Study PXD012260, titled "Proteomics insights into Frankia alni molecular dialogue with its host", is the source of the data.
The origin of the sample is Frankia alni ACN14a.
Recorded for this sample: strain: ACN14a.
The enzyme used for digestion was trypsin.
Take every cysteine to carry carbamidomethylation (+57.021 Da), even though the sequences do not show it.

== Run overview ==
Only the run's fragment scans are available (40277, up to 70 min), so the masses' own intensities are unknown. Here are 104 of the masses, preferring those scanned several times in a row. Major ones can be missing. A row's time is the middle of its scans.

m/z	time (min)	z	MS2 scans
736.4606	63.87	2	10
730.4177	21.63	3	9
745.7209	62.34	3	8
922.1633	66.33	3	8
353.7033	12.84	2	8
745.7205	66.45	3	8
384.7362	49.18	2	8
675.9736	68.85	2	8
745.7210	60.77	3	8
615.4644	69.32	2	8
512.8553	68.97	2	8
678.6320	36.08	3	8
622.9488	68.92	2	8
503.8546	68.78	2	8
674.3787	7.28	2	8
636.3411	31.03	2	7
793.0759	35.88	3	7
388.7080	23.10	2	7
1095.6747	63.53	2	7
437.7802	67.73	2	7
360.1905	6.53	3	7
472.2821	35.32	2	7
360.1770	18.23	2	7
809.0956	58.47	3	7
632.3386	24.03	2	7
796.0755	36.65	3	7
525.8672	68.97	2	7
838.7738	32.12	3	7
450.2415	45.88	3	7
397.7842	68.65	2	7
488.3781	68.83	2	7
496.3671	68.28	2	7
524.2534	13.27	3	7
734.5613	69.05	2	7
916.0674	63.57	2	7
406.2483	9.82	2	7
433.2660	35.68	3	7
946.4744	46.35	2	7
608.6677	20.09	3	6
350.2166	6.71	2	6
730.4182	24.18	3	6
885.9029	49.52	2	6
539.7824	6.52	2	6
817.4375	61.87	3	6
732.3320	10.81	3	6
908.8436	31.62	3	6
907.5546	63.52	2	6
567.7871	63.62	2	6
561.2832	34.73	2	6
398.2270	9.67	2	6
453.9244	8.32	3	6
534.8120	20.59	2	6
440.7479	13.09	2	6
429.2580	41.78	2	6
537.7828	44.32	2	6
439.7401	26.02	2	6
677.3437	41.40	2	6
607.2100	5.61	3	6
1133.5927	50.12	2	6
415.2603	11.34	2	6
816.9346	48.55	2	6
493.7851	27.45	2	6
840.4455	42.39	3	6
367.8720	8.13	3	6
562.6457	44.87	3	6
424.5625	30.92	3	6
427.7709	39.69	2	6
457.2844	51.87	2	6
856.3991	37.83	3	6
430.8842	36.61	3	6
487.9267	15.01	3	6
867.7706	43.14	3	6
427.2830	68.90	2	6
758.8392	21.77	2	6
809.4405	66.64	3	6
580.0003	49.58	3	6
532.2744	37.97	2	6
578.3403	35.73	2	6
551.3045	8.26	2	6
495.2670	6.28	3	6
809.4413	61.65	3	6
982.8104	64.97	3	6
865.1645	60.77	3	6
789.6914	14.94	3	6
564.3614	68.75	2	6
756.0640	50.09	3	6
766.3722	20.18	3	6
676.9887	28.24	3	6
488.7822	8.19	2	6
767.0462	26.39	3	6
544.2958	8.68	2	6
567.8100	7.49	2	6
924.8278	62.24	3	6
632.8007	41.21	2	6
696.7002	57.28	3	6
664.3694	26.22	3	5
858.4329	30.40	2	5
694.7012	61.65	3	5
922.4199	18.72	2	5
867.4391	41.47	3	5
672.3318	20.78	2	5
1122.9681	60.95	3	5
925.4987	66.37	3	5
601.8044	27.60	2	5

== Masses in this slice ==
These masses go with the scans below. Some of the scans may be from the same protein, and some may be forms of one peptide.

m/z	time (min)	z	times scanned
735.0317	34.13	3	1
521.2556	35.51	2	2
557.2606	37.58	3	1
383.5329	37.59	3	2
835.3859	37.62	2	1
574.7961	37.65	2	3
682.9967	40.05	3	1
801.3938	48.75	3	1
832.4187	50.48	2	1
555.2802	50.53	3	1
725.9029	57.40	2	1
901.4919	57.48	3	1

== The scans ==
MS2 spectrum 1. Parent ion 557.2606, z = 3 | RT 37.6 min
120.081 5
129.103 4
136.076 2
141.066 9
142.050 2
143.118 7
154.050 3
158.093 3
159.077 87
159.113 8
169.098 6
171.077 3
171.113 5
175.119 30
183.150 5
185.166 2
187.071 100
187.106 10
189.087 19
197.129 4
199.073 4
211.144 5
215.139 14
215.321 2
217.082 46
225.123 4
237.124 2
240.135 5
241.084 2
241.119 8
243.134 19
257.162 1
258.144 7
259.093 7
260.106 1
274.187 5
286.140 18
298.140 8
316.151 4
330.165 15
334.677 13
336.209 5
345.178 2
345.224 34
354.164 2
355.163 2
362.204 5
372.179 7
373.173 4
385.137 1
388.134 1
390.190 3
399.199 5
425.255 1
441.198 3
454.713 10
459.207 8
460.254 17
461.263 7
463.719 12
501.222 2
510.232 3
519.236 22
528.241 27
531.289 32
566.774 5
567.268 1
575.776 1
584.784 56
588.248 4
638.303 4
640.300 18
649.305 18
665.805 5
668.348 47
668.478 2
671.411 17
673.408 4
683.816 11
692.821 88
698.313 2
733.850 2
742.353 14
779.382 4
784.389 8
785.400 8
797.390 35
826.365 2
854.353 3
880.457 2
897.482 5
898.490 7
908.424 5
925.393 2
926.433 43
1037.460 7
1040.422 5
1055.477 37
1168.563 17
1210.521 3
Fragment annotation:
mz,ion
175.119,y1
274.187,y2
345.224,y3
460.254,y4
531.289,y5
668.348,y6
334.677,y6(2+)
797.390,y7
399.199,y7(2+)
926.433,y8
463.719,y8(2+)
1055.477,y9
528.241,y9(2+)
1168.563,y10
584.784,y10(2+)
649.305,y11(2+)
692.821,y12(2+)
742.353,y13(2+)
187.071,b2
286.140,b3
373.173,b4
1210.521,b11
158.093,y1-17
257.162,y2-17
779.382,y7-18
390.190,y7-18(2+)
908.424,y8-18
454.713,y8-18(2+)
1037.460,y9-18
519.236,y9-18(2+)
575.776,y10-18(2+)
640.300,y11-18(2+)
683.816,y12-18(2+)
355.163,b4-18
159.077,a2
258.144,a3
345.178,a4
143.118,int. AV-28
159.113,int. VS-28
169.098,int. VS-18
171.113,int. AV
187.106,int. VS
189.087,int. SE-28
199.073,int. SE-18
215.139,int. EL-28
217.082,int. SE
225.123,int. EL-18
241.084,int. EE-18
243.134,int. EL
259.093,int. EE
298.140,int. VSE-18
316.151,int. VSE
330.165,int. SEL
354.164,int. ELE-18
372.179,int. ELE
388.134,int. EEE
459.207,int. SELE
501.222,int. ELEE
What it could be: {"DAVSELEEEHADAVR": "99%"}
From: Uncharacterized protein (FRAAL4662, Q0RGT2)

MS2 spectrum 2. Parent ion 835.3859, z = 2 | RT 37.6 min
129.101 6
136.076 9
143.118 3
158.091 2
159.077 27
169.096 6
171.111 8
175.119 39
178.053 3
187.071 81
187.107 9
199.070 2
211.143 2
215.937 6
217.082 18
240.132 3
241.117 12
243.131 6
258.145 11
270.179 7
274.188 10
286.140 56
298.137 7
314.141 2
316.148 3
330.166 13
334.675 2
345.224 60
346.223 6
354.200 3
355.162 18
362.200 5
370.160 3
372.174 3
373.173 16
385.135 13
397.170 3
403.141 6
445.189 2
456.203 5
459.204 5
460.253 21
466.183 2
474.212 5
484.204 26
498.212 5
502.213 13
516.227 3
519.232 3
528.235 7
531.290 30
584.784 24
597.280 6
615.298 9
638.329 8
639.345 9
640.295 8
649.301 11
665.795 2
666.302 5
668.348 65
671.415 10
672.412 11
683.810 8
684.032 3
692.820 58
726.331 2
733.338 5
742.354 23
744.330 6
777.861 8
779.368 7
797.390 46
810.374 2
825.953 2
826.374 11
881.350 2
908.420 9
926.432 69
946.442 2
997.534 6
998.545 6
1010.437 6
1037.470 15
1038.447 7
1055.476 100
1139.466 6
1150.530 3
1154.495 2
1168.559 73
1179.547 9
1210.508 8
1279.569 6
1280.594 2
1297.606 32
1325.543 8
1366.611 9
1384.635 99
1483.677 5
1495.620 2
The same neutral mass as scan 1, at another charge and at about the same time. The peaks in common include scan 1's y8, y9, y9(2+), y10, y10(2+), y11(2+), y12(2+) and y13(2+).
Fragment annotation:
mz,ion
175.119,y1
274.188,y2
345.224,y3
460.253,y4
531.290,y5
668.348,y6
797.390,y7
926.432,y8
1055.476,y9
528.235,y9(2+)
1168.559,y10
584.784,y10(2+)
1297.606,y11
649.301,y11(2+)
1384.635,y12
692.820,y12(2+)
742.354,y13(2+)
187.071,b2
286.140,b3
373.173,b4
502.213,b5
615.298,b6
1325.543,b12
158.091,y1-17
908.420,y8-18
1037.470,y9-18
1038.447,y9-17
519.232,y9-18(2+)
640.295,y11-18(2+)
1366.611,y12-18
683.810,y12-18(2+)
355.162,b4-18
484.204,b5-18
726.331,b7-18
159.077,a2
258.145,a3
826.374,p-18(2+)
143.118,int. AV-28
169.096,int. VS-18
171.111,int. AV
187.107,int. VS
199.070,int. SE-18
217.082,int. SE
243.131,int. EL
298.137,int. VSE-18
316.148,int. VSE
330.166,int. SEL
372.174,int. ELE
What it could be: {"DAVSELEEEHADAVR": "99%"}
From: Uncharacterized protein (FRAAL4662, Q0RGT2)

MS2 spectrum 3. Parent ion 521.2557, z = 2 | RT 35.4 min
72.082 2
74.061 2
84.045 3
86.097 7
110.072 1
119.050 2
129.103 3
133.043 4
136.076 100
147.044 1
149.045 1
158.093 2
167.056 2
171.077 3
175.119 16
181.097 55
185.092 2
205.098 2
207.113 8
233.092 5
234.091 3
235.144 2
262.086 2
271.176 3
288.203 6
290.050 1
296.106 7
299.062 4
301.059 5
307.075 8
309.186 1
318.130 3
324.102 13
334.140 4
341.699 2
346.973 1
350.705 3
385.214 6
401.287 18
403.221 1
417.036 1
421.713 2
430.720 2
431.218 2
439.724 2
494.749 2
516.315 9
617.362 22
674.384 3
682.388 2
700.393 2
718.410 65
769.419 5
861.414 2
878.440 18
Fragment annotation:
mz,ion
175.119,y1
288.203,y2
401.287,y3
516.315,y4
617.362,y5
309.186,y5(2+)
718.410,y6
878.440,y7
439.724,y7(2+)
324.102,b2
158.093,y1-17
271.176,y2-17
700.393,y6-18
350.705,y6-18(2+)
861.414,y7-17
430.720,y7-18(2+)
296.106,a2
234.091,int. CT-28
262.086,int. CT
318.130,int. TTD
74.061,immonium T
86.097,immonium L/I
133.043,immonium C(cam)
136.076,immonium Y
What it could be: {"YCTTDILR": "99%"}
From: Uncharacterized protein (FRAAL4662, Q0RGT2)

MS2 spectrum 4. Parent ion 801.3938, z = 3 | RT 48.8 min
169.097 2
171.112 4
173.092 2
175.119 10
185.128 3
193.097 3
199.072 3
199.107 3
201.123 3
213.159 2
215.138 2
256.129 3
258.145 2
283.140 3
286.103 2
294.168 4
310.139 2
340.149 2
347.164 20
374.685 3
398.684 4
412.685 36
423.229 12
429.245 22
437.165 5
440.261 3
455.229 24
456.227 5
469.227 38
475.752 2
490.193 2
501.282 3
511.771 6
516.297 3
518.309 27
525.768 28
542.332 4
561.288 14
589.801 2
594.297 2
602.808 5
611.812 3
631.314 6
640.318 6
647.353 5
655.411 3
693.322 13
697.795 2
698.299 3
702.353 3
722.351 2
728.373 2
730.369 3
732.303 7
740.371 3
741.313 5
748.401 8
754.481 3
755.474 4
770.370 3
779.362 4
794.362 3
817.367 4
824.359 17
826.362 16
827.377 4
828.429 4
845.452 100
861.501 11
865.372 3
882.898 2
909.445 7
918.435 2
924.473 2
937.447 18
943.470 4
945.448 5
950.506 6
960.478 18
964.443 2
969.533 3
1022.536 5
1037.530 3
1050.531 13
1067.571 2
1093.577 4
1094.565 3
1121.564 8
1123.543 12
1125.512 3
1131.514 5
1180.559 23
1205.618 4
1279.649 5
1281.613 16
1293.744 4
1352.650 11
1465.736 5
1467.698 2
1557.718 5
Fragment annotation:
mz,ion
175.119,y1
518.309,y4
647.353,y5
748.401,y6
845.452,y7
423.229,y7(2+)
960.478,y8
1123.543,y9
1180.559,y10
1281.613,y11
1352.650,y12
1465.736,y13
294.168,b2
693.322,b5
347.164,b5(2+)
824.359,b6
412.685,b6(2+)
937.447,b7
469.227,b7(2+)
1050.531,b8
525.768,b8(2+)
1121.564,b9
561.288,b9(2+)
611.812,b10(2+)
1279.649,b11
640.318,b11(2+)
1557.718,b13
779.362,b13(2+)
501.282,y4-17
828.429,y7-17
602.808,b10-18(2+)
631.314,b11-18(2+)
1022.536,a8
1093.577,a9
171.112,int. PT-28
173.092,int. AT
185.128,int. LA
199.107,int. PT
437.165,int. TGYD
What it could be: {"HRHFDMILATGYDPTEPVFR": "99%"}
From: Uncharacterized protein (FRAAL4662, Q0RGT2)

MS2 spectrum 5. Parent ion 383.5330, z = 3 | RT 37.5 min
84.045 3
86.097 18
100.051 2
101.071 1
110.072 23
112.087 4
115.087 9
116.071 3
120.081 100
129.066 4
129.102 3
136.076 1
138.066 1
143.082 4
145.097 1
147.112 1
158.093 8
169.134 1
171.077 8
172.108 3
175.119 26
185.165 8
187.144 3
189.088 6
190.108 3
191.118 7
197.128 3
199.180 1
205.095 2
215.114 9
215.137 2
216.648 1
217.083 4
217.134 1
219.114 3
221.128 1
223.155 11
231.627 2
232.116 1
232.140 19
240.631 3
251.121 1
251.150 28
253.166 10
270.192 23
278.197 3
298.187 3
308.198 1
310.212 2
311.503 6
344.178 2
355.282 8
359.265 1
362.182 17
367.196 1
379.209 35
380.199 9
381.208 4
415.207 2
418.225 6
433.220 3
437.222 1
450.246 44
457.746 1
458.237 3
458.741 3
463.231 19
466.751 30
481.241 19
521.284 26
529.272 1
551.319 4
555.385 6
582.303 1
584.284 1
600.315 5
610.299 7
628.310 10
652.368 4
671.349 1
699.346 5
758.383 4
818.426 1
Fragment annotation:
mz,ion
175.119,y1
232.140,y2
379.209,y3
190.108,y3(2+)
450.246,y4
521.284,y5
251.150,b2
481.241,b4
628.310,b5
699.346,b6
158.093,y1-17
215.114,y2-17
433.220,y4-17
362.182,b3-18
463.231,b4-18
232.116,b4-18(2+)
610.299,b5-18
223.155,a2
600.315,a5
671.349,a6
115.087,int. AA-28
143.082,int. AA
191.118,int. FA-28
205.095,int. FG
219.114,int. FA
437.222,int. FAAF
84.045,immonium E-18
86.097,immonium L/I
110.072,immonium H
112.087,immonium R-17
120.081,immonium F
What it could be: {"HLETFAAFGR": "99%"}
From: Uncharacterized protein (FRAAL4662, Q0RGT2)

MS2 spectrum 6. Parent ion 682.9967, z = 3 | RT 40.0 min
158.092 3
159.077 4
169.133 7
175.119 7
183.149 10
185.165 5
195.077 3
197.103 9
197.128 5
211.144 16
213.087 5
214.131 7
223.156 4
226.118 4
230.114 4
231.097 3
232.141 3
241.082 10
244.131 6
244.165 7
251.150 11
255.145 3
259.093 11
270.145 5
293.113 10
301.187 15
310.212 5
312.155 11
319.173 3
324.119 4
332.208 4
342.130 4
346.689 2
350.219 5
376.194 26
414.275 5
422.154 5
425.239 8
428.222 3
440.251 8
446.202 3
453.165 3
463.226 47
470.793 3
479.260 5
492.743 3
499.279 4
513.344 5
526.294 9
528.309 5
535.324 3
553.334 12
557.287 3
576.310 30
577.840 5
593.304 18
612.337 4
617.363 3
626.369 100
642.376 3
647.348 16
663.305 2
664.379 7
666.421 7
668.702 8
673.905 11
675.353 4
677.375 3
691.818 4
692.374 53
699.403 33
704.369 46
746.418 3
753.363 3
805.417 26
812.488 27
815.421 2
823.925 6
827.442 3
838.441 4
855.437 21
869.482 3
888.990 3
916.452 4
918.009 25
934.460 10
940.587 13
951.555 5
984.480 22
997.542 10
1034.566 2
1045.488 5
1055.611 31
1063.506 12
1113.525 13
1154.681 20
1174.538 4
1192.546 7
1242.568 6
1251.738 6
Fragment annotation:
mz,ion
175.119,y1
232.141,y2
319.173,y3
376.194,y4
463.226,y5
576.310,y6
647.348,y7
704.369,y8
805.417,y9
934.460,y10
1063.506,y11
1192.546,y12
251.150,b2
350.219,b3
479.260,b4
593.304,b5
692.374,b6
346.689,b6(2+)
855.437,b7
428.222,b7(2+)
984.480,b8
492.743,b8(2+)
1113.525,b9
1242.568,b10
158.092,y1-17
214.131,y2-18
446.202,y5-17
916.452,y10-18
1045.488,y11-18
1174.538,y12-18
332.208,b3-18
675.353,b6-17
663.305,b11-18(2+)
691.818,b12-18(2+)
223.156,a2
664.379,a6
827.442,a7
159.077,int. TG
213.087,int. ET-18
230.114,int. TGA
231.097,int. ET
241.082,int. EE-18
259.093,int. EE
293.113,int. YE
422.154,int. YEE
What it could be: {"HLVENVYEEETGALSGSGR": "99%"}
From: Uncharacterized protein (FRAAL4662, Q0RGT2)
Another precursor seems to contribute: IPVDKIGEVIGPK [z=2] - b2 211.144, y2 244.165, y3 301.187, b3 310.212, b4 425.239, b5 553.334, b6 666.421, y7 699.403, y8 812.488, y9 940.587, b9 951.555, y10 1055.611, y11 1154.681, y12 1251.738

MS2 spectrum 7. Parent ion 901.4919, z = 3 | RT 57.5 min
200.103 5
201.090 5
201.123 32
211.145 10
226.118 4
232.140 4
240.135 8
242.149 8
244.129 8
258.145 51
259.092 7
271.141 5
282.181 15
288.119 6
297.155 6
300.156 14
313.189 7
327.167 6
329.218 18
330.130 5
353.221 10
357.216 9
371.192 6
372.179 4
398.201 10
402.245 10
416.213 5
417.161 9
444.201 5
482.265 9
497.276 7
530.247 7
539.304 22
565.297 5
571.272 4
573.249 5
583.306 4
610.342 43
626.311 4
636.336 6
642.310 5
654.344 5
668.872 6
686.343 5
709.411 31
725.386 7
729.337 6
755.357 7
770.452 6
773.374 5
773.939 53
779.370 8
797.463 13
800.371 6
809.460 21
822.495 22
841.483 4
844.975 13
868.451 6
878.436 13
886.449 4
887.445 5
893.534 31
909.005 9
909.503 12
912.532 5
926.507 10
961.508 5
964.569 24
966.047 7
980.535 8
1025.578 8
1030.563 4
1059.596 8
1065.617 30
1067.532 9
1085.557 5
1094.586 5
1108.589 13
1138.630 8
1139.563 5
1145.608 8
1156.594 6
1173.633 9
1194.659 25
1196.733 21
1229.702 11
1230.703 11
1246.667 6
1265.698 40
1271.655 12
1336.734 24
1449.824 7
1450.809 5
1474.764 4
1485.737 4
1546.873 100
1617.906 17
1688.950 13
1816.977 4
Fragment annotation:
mz,ion
402.245,y3
539.304,y4
610.342,y5
709.411,y6
822.495,y7
893.534,y8
964.569,y9
1065.617,y10
1194.659,y11
1265.698,y12
1336.734,y13
668.872,y13(2+)
1449.824,y14
1546.873,y15
773.939,y15(2+)
1617.906,y16
809.460,y16(2+)
1688.950,y17
844.975,y17(2+)
909.005,y18(2+)
1094.586,y21(2+)
1173.633,y23(2+)
201.123,b2
258.145,b3
357.216,b4
773.374,b8
886.449,b9
1085.557,b11
1156.594,b12
240.135,b3-18
497.276,b6-18
626.311,b7-18
755.357,b8-18
1067.532,b11-18
1139.563,b12-17
329.218,a4
200.103,int. QA
211.145,int. PL
226.118,int. GVS-18
242.149,int. LQ
244.129,int. GVS
259.092,int. EE
271.141,int. QAA
282.181,int. APL
288.119,int. SAE
313.189,int. LQA
330.130,int. AEE
353.221,int. AAPL
371.192,int. ELQ
372.179,int. EEL
417.161,int. SAEE
482.265,int. PLAAE
583.306,int. PLAAET
887.445,b9 M+1
909.503,y18(2+) M+1
What it could be: {"TVGVSAEELQAAPLAAETAALVAHNIR": "99%"}
From: Uncharacterized protein (FRAAL4662, Q0RGT2)

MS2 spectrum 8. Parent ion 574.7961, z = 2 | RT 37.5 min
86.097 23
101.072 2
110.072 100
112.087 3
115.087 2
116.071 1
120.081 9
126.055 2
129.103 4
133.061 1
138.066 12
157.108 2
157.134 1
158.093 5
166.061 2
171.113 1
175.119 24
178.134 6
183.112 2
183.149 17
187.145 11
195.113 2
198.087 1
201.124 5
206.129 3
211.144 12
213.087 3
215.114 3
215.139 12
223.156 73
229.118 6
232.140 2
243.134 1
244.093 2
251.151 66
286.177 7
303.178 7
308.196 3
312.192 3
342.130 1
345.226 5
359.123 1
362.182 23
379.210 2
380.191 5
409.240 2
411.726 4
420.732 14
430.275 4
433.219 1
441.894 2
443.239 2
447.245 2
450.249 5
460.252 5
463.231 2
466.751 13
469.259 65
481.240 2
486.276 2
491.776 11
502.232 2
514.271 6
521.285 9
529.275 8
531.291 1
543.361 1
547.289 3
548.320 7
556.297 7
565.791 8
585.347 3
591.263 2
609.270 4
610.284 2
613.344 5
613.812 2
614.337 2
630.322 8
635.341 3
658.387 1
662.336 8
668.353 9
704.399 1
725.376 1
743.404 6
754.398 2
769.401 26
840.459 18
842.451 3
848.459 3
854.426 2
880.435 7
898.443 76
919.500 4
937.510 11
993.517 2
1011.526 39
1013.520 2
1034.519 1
Same neutral mass as scan 5, at another charge and at about the same time. Recurring here: scan 5's b2, b4, y1, y2, y3, y4 and y5.
Fragment annotation:
mz,ion
175.119,y1
232.140,y2
379.210,y3
450.249,y4
521.285,y5
668.353,y6
769.401,y7
898.443,y8
1011.526,y9
251.151,b2
380.191,b3
481.240,b4
157.108,y1-18
158.093,y1-17
215.114,y2-17
433.219,y4-17
880.435,y8-18
993.517,y9-18
362.182,b3-18
463.231,b4-18
223.156,a2
565.791,p-18(2+)
215.139,int. LE-28
243.134,int. LE
86.097,immonium L/I
110.072,immonium H
112.087,immonium R-17
120.081,immonium F
What it could be: {"HLETFAAFGR": "99%"}
From: Uncharacterized protein (FRAAL4662, Q0RGT2)
Another precursor seems to contribute: PLPPLTPEQR [z=2] - b2 211.144, y2 303.178, b3 308.196, y4 529.275, y5 630.322, y6 743.404, y7 840.459, y8 937.510

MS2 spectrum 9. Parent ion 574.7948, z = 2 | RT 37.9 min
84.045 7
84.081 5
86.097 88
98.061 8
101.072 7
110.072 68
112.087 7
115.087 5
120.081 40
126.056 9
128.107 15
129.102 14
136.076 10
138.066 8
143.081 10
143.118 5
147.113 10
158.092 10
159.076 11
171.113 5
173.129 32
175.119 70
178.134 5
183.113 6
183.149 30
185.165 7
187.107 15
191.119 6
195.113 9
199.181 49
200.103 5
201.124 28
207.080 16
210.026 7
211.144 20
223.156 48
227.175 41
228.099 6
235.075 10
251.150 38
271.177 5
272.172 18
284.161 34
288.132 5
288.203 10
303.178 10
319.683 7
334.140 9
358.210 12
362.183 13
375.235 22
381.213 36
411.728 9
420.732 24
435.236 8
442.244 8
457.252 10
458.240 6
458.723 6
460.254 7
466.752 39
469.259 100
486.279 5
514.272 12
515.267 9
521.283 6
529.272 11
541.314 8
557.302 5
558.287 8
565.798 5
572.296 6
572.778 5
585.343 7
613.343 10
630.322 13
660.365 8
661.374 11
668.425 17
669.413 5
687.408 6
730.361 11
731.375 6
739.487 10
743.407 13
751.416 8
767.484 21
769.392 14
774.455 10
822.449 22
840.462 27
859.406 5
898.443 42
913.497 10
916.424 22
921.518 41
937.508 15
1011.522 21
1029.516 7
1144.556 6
The same neutral mass as scan 5, at another charge and at about the same time. The peaks in common include that scan's b2, y1 and y5.
Fragment annotation:
mz,ion
175.119,y1
521.283,y5
769.392,y7
898.443,y8
1011.522,y9
251.150,b2
158.092,y1-17
362.183,b3-18
223.156,a2
84.045,immonium E-18
86.097,immonium L/I
110.072,immonium H
112.087,immonium R-17
120.081,immonium F
What it could be: {"HLETFAAFGR": "99%"}
From: Uncharacterized protein (FRAAL4662, Q0RGT2)
Another precursor seems to contribute: PLPPLTPEQR [z=2] - b2 211.144, y2 303.178, y4 529.272, y5 630.322, y6 743.407, y7 840.462, y8 937.508

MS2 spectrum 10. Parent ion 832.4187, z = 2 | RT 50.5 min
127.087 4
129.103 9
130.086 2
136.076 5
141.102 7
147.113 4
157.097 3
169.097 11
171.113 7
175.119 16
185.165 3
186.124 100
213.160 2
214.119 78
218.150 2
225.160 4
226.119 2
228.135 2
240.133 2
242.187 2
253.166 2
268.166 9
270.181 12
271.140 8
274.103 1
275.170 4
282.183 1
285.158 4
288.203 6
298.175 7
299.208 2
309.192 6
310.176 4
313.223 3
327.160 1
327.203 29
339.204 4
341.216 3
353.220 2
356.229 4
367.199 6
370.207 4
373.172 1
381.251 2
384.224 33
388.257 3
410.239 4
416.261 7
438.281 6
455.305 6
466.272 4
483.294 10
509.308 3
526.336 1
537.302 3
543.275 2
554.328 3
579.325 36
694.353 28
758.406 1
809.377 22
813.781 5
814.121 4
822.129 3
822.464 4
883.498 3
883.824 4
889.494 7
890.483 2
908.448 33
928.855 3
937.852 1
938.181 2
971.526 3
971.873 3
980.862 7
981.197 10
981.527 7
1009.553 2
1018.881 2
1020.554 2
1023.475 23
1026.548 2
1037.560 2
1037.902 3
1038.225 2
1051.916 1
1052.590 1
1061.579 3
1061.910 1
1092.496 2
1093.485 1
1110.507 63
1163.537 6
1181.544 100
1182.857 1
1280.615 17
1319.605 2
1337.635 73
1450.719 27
Fragment annotation:
mz,ion
175.119,y1
288.203,y2
416.261,y3
579.325,y4
694.353,y5
809.377,y6
908.448,y7
1023.475,y8
1110.507,y9
1181.544,y10
1280.615,y11
1337.635,y12
1450.719,y13
214.119,b2
327.203,b3
384.224,b4
483.294,b5
554.328,b6
1092.496,y9-18
1093.485,y9-17
1163.537,y10-18
309.192,b3-18
310.176,b3-17
367.199,b4-17
537.302,b6-17
186.124,a2
299.208,a3
356.229,a4
526.336,a6
129.103,int. GV-28
157.097,int. GV
171.113,int. LG
185.165,int. VL-28
213.160,int. VL
228.135,int. GVA
270.181,int. VLG
274.103,int. ASD
341.216,int. LGVA
373.172,int. VASD
136.076,immonium Y
What it could be: {"NVLGVASDVDDYQIR": "99%"}
From: Uncharacterized protein (FRAAL4662, Q0RGT2)

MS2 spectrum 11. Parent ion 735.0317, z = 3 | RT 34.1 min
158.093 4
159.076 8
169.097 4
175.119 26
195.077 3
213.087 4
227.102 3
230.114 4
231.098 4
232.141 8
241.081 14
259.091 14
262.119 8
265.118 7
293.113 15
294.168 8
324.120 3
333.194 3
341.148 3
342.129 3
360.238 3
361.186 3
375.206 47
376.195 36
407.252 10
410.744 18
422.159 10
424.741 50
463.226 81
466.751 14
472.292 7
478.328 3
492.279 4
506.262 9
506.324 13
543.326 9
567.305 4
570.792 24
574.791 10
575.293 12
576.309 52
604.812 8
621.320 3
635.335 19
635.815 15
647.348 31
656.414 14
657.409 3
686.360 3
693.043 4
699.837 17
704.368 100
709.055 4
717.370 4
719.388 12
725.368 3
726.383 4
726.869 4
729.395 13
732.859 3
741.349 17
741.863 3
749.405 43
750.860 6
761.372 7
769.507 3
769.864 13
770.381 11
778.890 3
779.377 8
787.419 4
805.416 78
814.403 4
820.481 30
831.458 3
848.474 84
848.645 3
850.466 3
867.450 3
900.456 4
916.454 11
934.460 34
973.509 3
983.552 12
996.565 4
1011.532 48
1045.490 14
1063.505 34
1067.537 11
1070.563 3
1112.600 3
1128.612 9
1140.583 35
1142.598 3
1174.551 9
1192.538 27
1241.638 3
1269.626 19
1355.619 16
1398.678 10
Compared with scan 6, the neutral mass is about 156.10 Da heavier. Recurring here: that scan's y5, y6, y7, y8, y9, y10, y11 and y12. Shifted by that mass, divided by the ion's charge: scan 6's b2 to 407.252 (b3 here), b3 to 506.324 (b4 here), b5 to 749.405 (b6 here), b6 to 848.474 (b7 here), b6(2+) to 424.741 (b7(2+) here).
Fragment annotation:
mz,ion
175.119,y1
232.141,y2
376.195,y4
463.226,y5
576.309,y6
647.348,y7
704.368,y8
805.416,y9
934.460,y10
1063.505,y11
1192.538,y12
1355.619,y13
294.168,b2
407.252,b3
506.324,b4
749.405,b6
375.206,b6(2+)
848.474,b7
424.741,b7(2+)
1011.532,b8
1140.583,b9
570.792,b9(2+)
1269.626,b10
1398.678,b11
699.837,b11(2+)
158.093,y1-17
686.360,y8-18
916.454,y10-18
1045.490,y11-18
831.458,b7-17
741.349,b12-18(2+)
769.864,b13-18(2+)
478.328,a4
820.481,a7
159.076,int. TG
213.087,int. ET-18
230.114,int. TGA
231.098,int. ET
241.081,int. EE-18
259.091,int. EE
265.118,int. YE-28
293.113,int. YE
422.159,int. YEE
What it could be: {"RHLVENVYEEETGALSGSGR": "99%"}
From: Uncharacterized protein (FRAAL4662, Q0RGT2)

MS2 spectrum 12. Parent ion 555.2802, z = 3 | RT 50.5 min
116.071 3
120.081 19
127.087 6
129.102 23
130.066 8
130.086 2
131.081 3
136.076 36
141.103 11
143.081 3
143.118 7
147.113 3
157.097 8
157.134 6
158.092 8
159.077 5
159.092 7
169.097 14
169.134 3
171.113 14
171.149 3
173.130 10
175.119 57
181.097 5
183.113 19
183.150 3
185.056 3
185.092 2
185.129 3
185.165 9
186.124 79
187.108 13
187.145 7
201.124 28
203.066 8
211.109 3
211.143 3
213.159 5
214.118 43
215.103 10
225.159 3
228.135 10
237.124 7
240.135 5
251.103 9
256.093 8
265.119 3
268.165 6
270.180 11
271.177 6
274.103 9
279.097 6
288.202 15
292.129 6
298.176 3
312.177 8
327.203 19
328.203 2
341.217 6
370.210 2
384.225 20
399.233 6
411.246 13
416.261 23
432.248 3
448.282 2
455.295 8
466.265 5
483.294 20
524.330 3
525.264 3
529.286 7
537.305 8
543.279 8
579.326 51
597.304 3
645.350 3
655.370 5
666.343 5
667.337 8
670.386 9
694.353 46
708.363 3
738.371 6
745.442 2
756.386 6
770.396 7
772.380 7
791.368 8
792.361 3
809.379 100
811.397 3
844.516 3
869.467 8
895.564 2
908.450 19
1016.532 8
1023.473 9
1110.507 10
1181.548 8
The same neutral mass as scan 10, at another charge and at about the same time. Shared peaks include that scan's y3, y4, y5, y6, y7, y8, y9 and y10.
Fragment annotation:
mz,ion
175.119,y1
288.202,y2
416.261,y3
579.326,y4
694.353,y5
809.379,y6
908.450,y7
1023.473,y8
1110.507,y9
1181.548,y10
214.118,b2
327.203,b3
384.225,b4
483.294,b5
756.386,b8
158.092,y1-17
271.177,y2-17
399.233,y3-17
791.368,y6-18
792.361,y6-17
466.265,b5-17
537.305,b6-17
738.371,b8-18
186.124,a2
455.295,a5
129.102,int. GV-28
131.081,int. AS-28
143.118,int. LG-28
157.097,int. GV
159.077,int. AS
171.113,int. LG
185.056,int. SD-18
185.165,int. VL-28
187.108,int. DV-28
203.066,int. SD
213.159,int. VL
215.103,int. DV
228.135,int. GVA
251.103,int. DY-28
256.093,int. ASD-18
270.180,int. VLG
274.103,int. ASD
279.097,int. DY
292.129,int. YQ
341.217,int. LGVA
136.076,immonium Y
What it could be: {"NVLGVASDVDDYQIR": "99%"}
From: Uncharacterized protein (FRAAL4662, Q0RGT2)

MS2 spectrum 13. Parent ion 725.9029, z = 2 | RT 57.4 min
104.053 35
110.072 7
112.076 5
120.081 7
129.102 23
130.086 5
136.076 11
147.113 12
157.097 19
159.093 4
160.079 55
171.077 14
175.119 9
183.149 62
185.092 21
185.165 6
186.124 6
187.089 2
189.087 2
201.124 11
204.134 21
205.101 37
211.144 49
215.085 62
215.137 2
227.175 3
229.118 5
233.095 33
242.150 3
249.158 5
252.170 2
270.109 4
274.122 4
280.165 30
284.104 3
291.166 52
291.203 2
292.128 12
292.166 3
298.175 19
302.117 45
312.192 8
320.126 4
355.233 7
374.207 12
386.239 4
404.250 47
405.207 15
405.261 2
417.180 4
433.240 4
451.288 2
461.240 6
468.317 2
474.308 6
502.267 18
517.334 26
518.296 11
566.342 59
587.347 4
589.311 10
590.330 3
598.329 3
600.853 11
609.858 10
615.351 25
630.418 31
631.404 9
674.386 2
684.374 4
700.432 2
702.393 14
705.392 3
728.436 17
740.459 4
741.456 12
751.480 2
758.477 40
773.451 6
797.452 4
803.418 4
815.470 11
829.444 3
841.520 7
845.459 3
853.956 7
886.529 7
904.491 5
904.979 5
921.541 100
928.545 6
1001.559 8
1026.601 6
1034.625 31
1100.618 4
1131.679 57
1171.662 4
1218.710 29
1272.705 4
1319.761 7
Fragment annotation:
mz,ion
147.113,y1
204.134,y2
291.166,y3
404.250,y4
517.334,y5
630.418,y6
758.477,y7
921.541,y8
1034.625,y9
1131.679,y10
566.342,y10(2+)
1218.710,y11
609.858,y11(2+)
1319.761,y12
233.095,b2
320.126,b3
417.180,b4
129.102,y1-18
130.086,y1-17
186.124,y2-18
386.239,y4-18
740.459,y7-18
741.456,y7-17
600.853,y11-18(2+)
215.085,b2-18
302.117,b3-18
205.101,a2
157.097,int. SP-28
171.077,int. TS-18
183.149,int. PL-28
185.092,int. SP
189.087,int. TS
201.124,int. LS
211.144,int. PL
227.175,int. LI
242.150,int. QL
280.165,int. SPL-18
292.128,int. YQ
298.175,int. SPL
355.233,int. QLI
374.207,int. PLY
461.240,int. SPLY
468.317,int. QLIL
502.267,int. PLYQ
518.296,int. LYQL
615.351,int. PLYQL
728.436,int. PLYQLI
104.053,immonium M
136.076,immonium Y
What it could be: {"MTSPLYQLILSGK": "99%"}
From: Uncharacterized protein (FRAAL4662, Q0RGT2)

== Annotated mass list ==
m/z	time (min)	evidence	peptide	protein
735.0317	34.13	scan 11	RHLVENVYEEETGALSGSGR	Uncharacterized protein (Q0RGT2)
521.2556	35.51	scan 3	YCTTDILR	Uncharacterized protein (Q0RGT2)
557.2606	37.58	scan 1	DAVSELEEEHADAVR	Uncharacterized protein (Q0RGT2)
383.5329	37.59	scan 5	HLETFAAFGR	Uncharacterized protein (Q0RGT2)
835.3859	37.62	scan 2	DAVSELEEEHADAVR	Uncharacterized protein (Q0RGT2)
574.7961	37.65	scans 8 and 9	HLETFAAFGR	Uncharacterized protein (Q0RGT2)
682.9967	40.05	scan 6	HLVENVYEEETGALSGSGR	Uncharacterized protein (Q0RGT2)
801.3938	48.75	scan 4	HRHFDMILATGYDPTEPVFR	Uncharacterized protein (Q0RGT2)
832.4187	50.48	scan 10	NVLGVASDVDDYQIR	Uncharacterized protein (Q0RGT2)
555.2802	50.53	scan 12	NVLGVASDVDDYQIR	Uncharacterized protein (Q0RGT2)
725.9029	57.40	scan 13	MTSPLYQLILSGK	Uncharacterized protein (Q0RGT2)
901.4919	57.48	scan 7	TVGVSAEELQAAPLAAETAALVAHNIR	Uncharacterized protein (Q0RGT2)

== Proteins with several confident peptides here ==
- Scans 1, 2, 3, 4, 5, 6, 7, 8, 9, 10, 11, 12 and 13: 9 peptides of Uncharacterized protein (FRAAL4662, Q0RGT2). These scans cover residues 18-30, 53-124, 187-201, 207-214 and 229-248 of its 251 residues.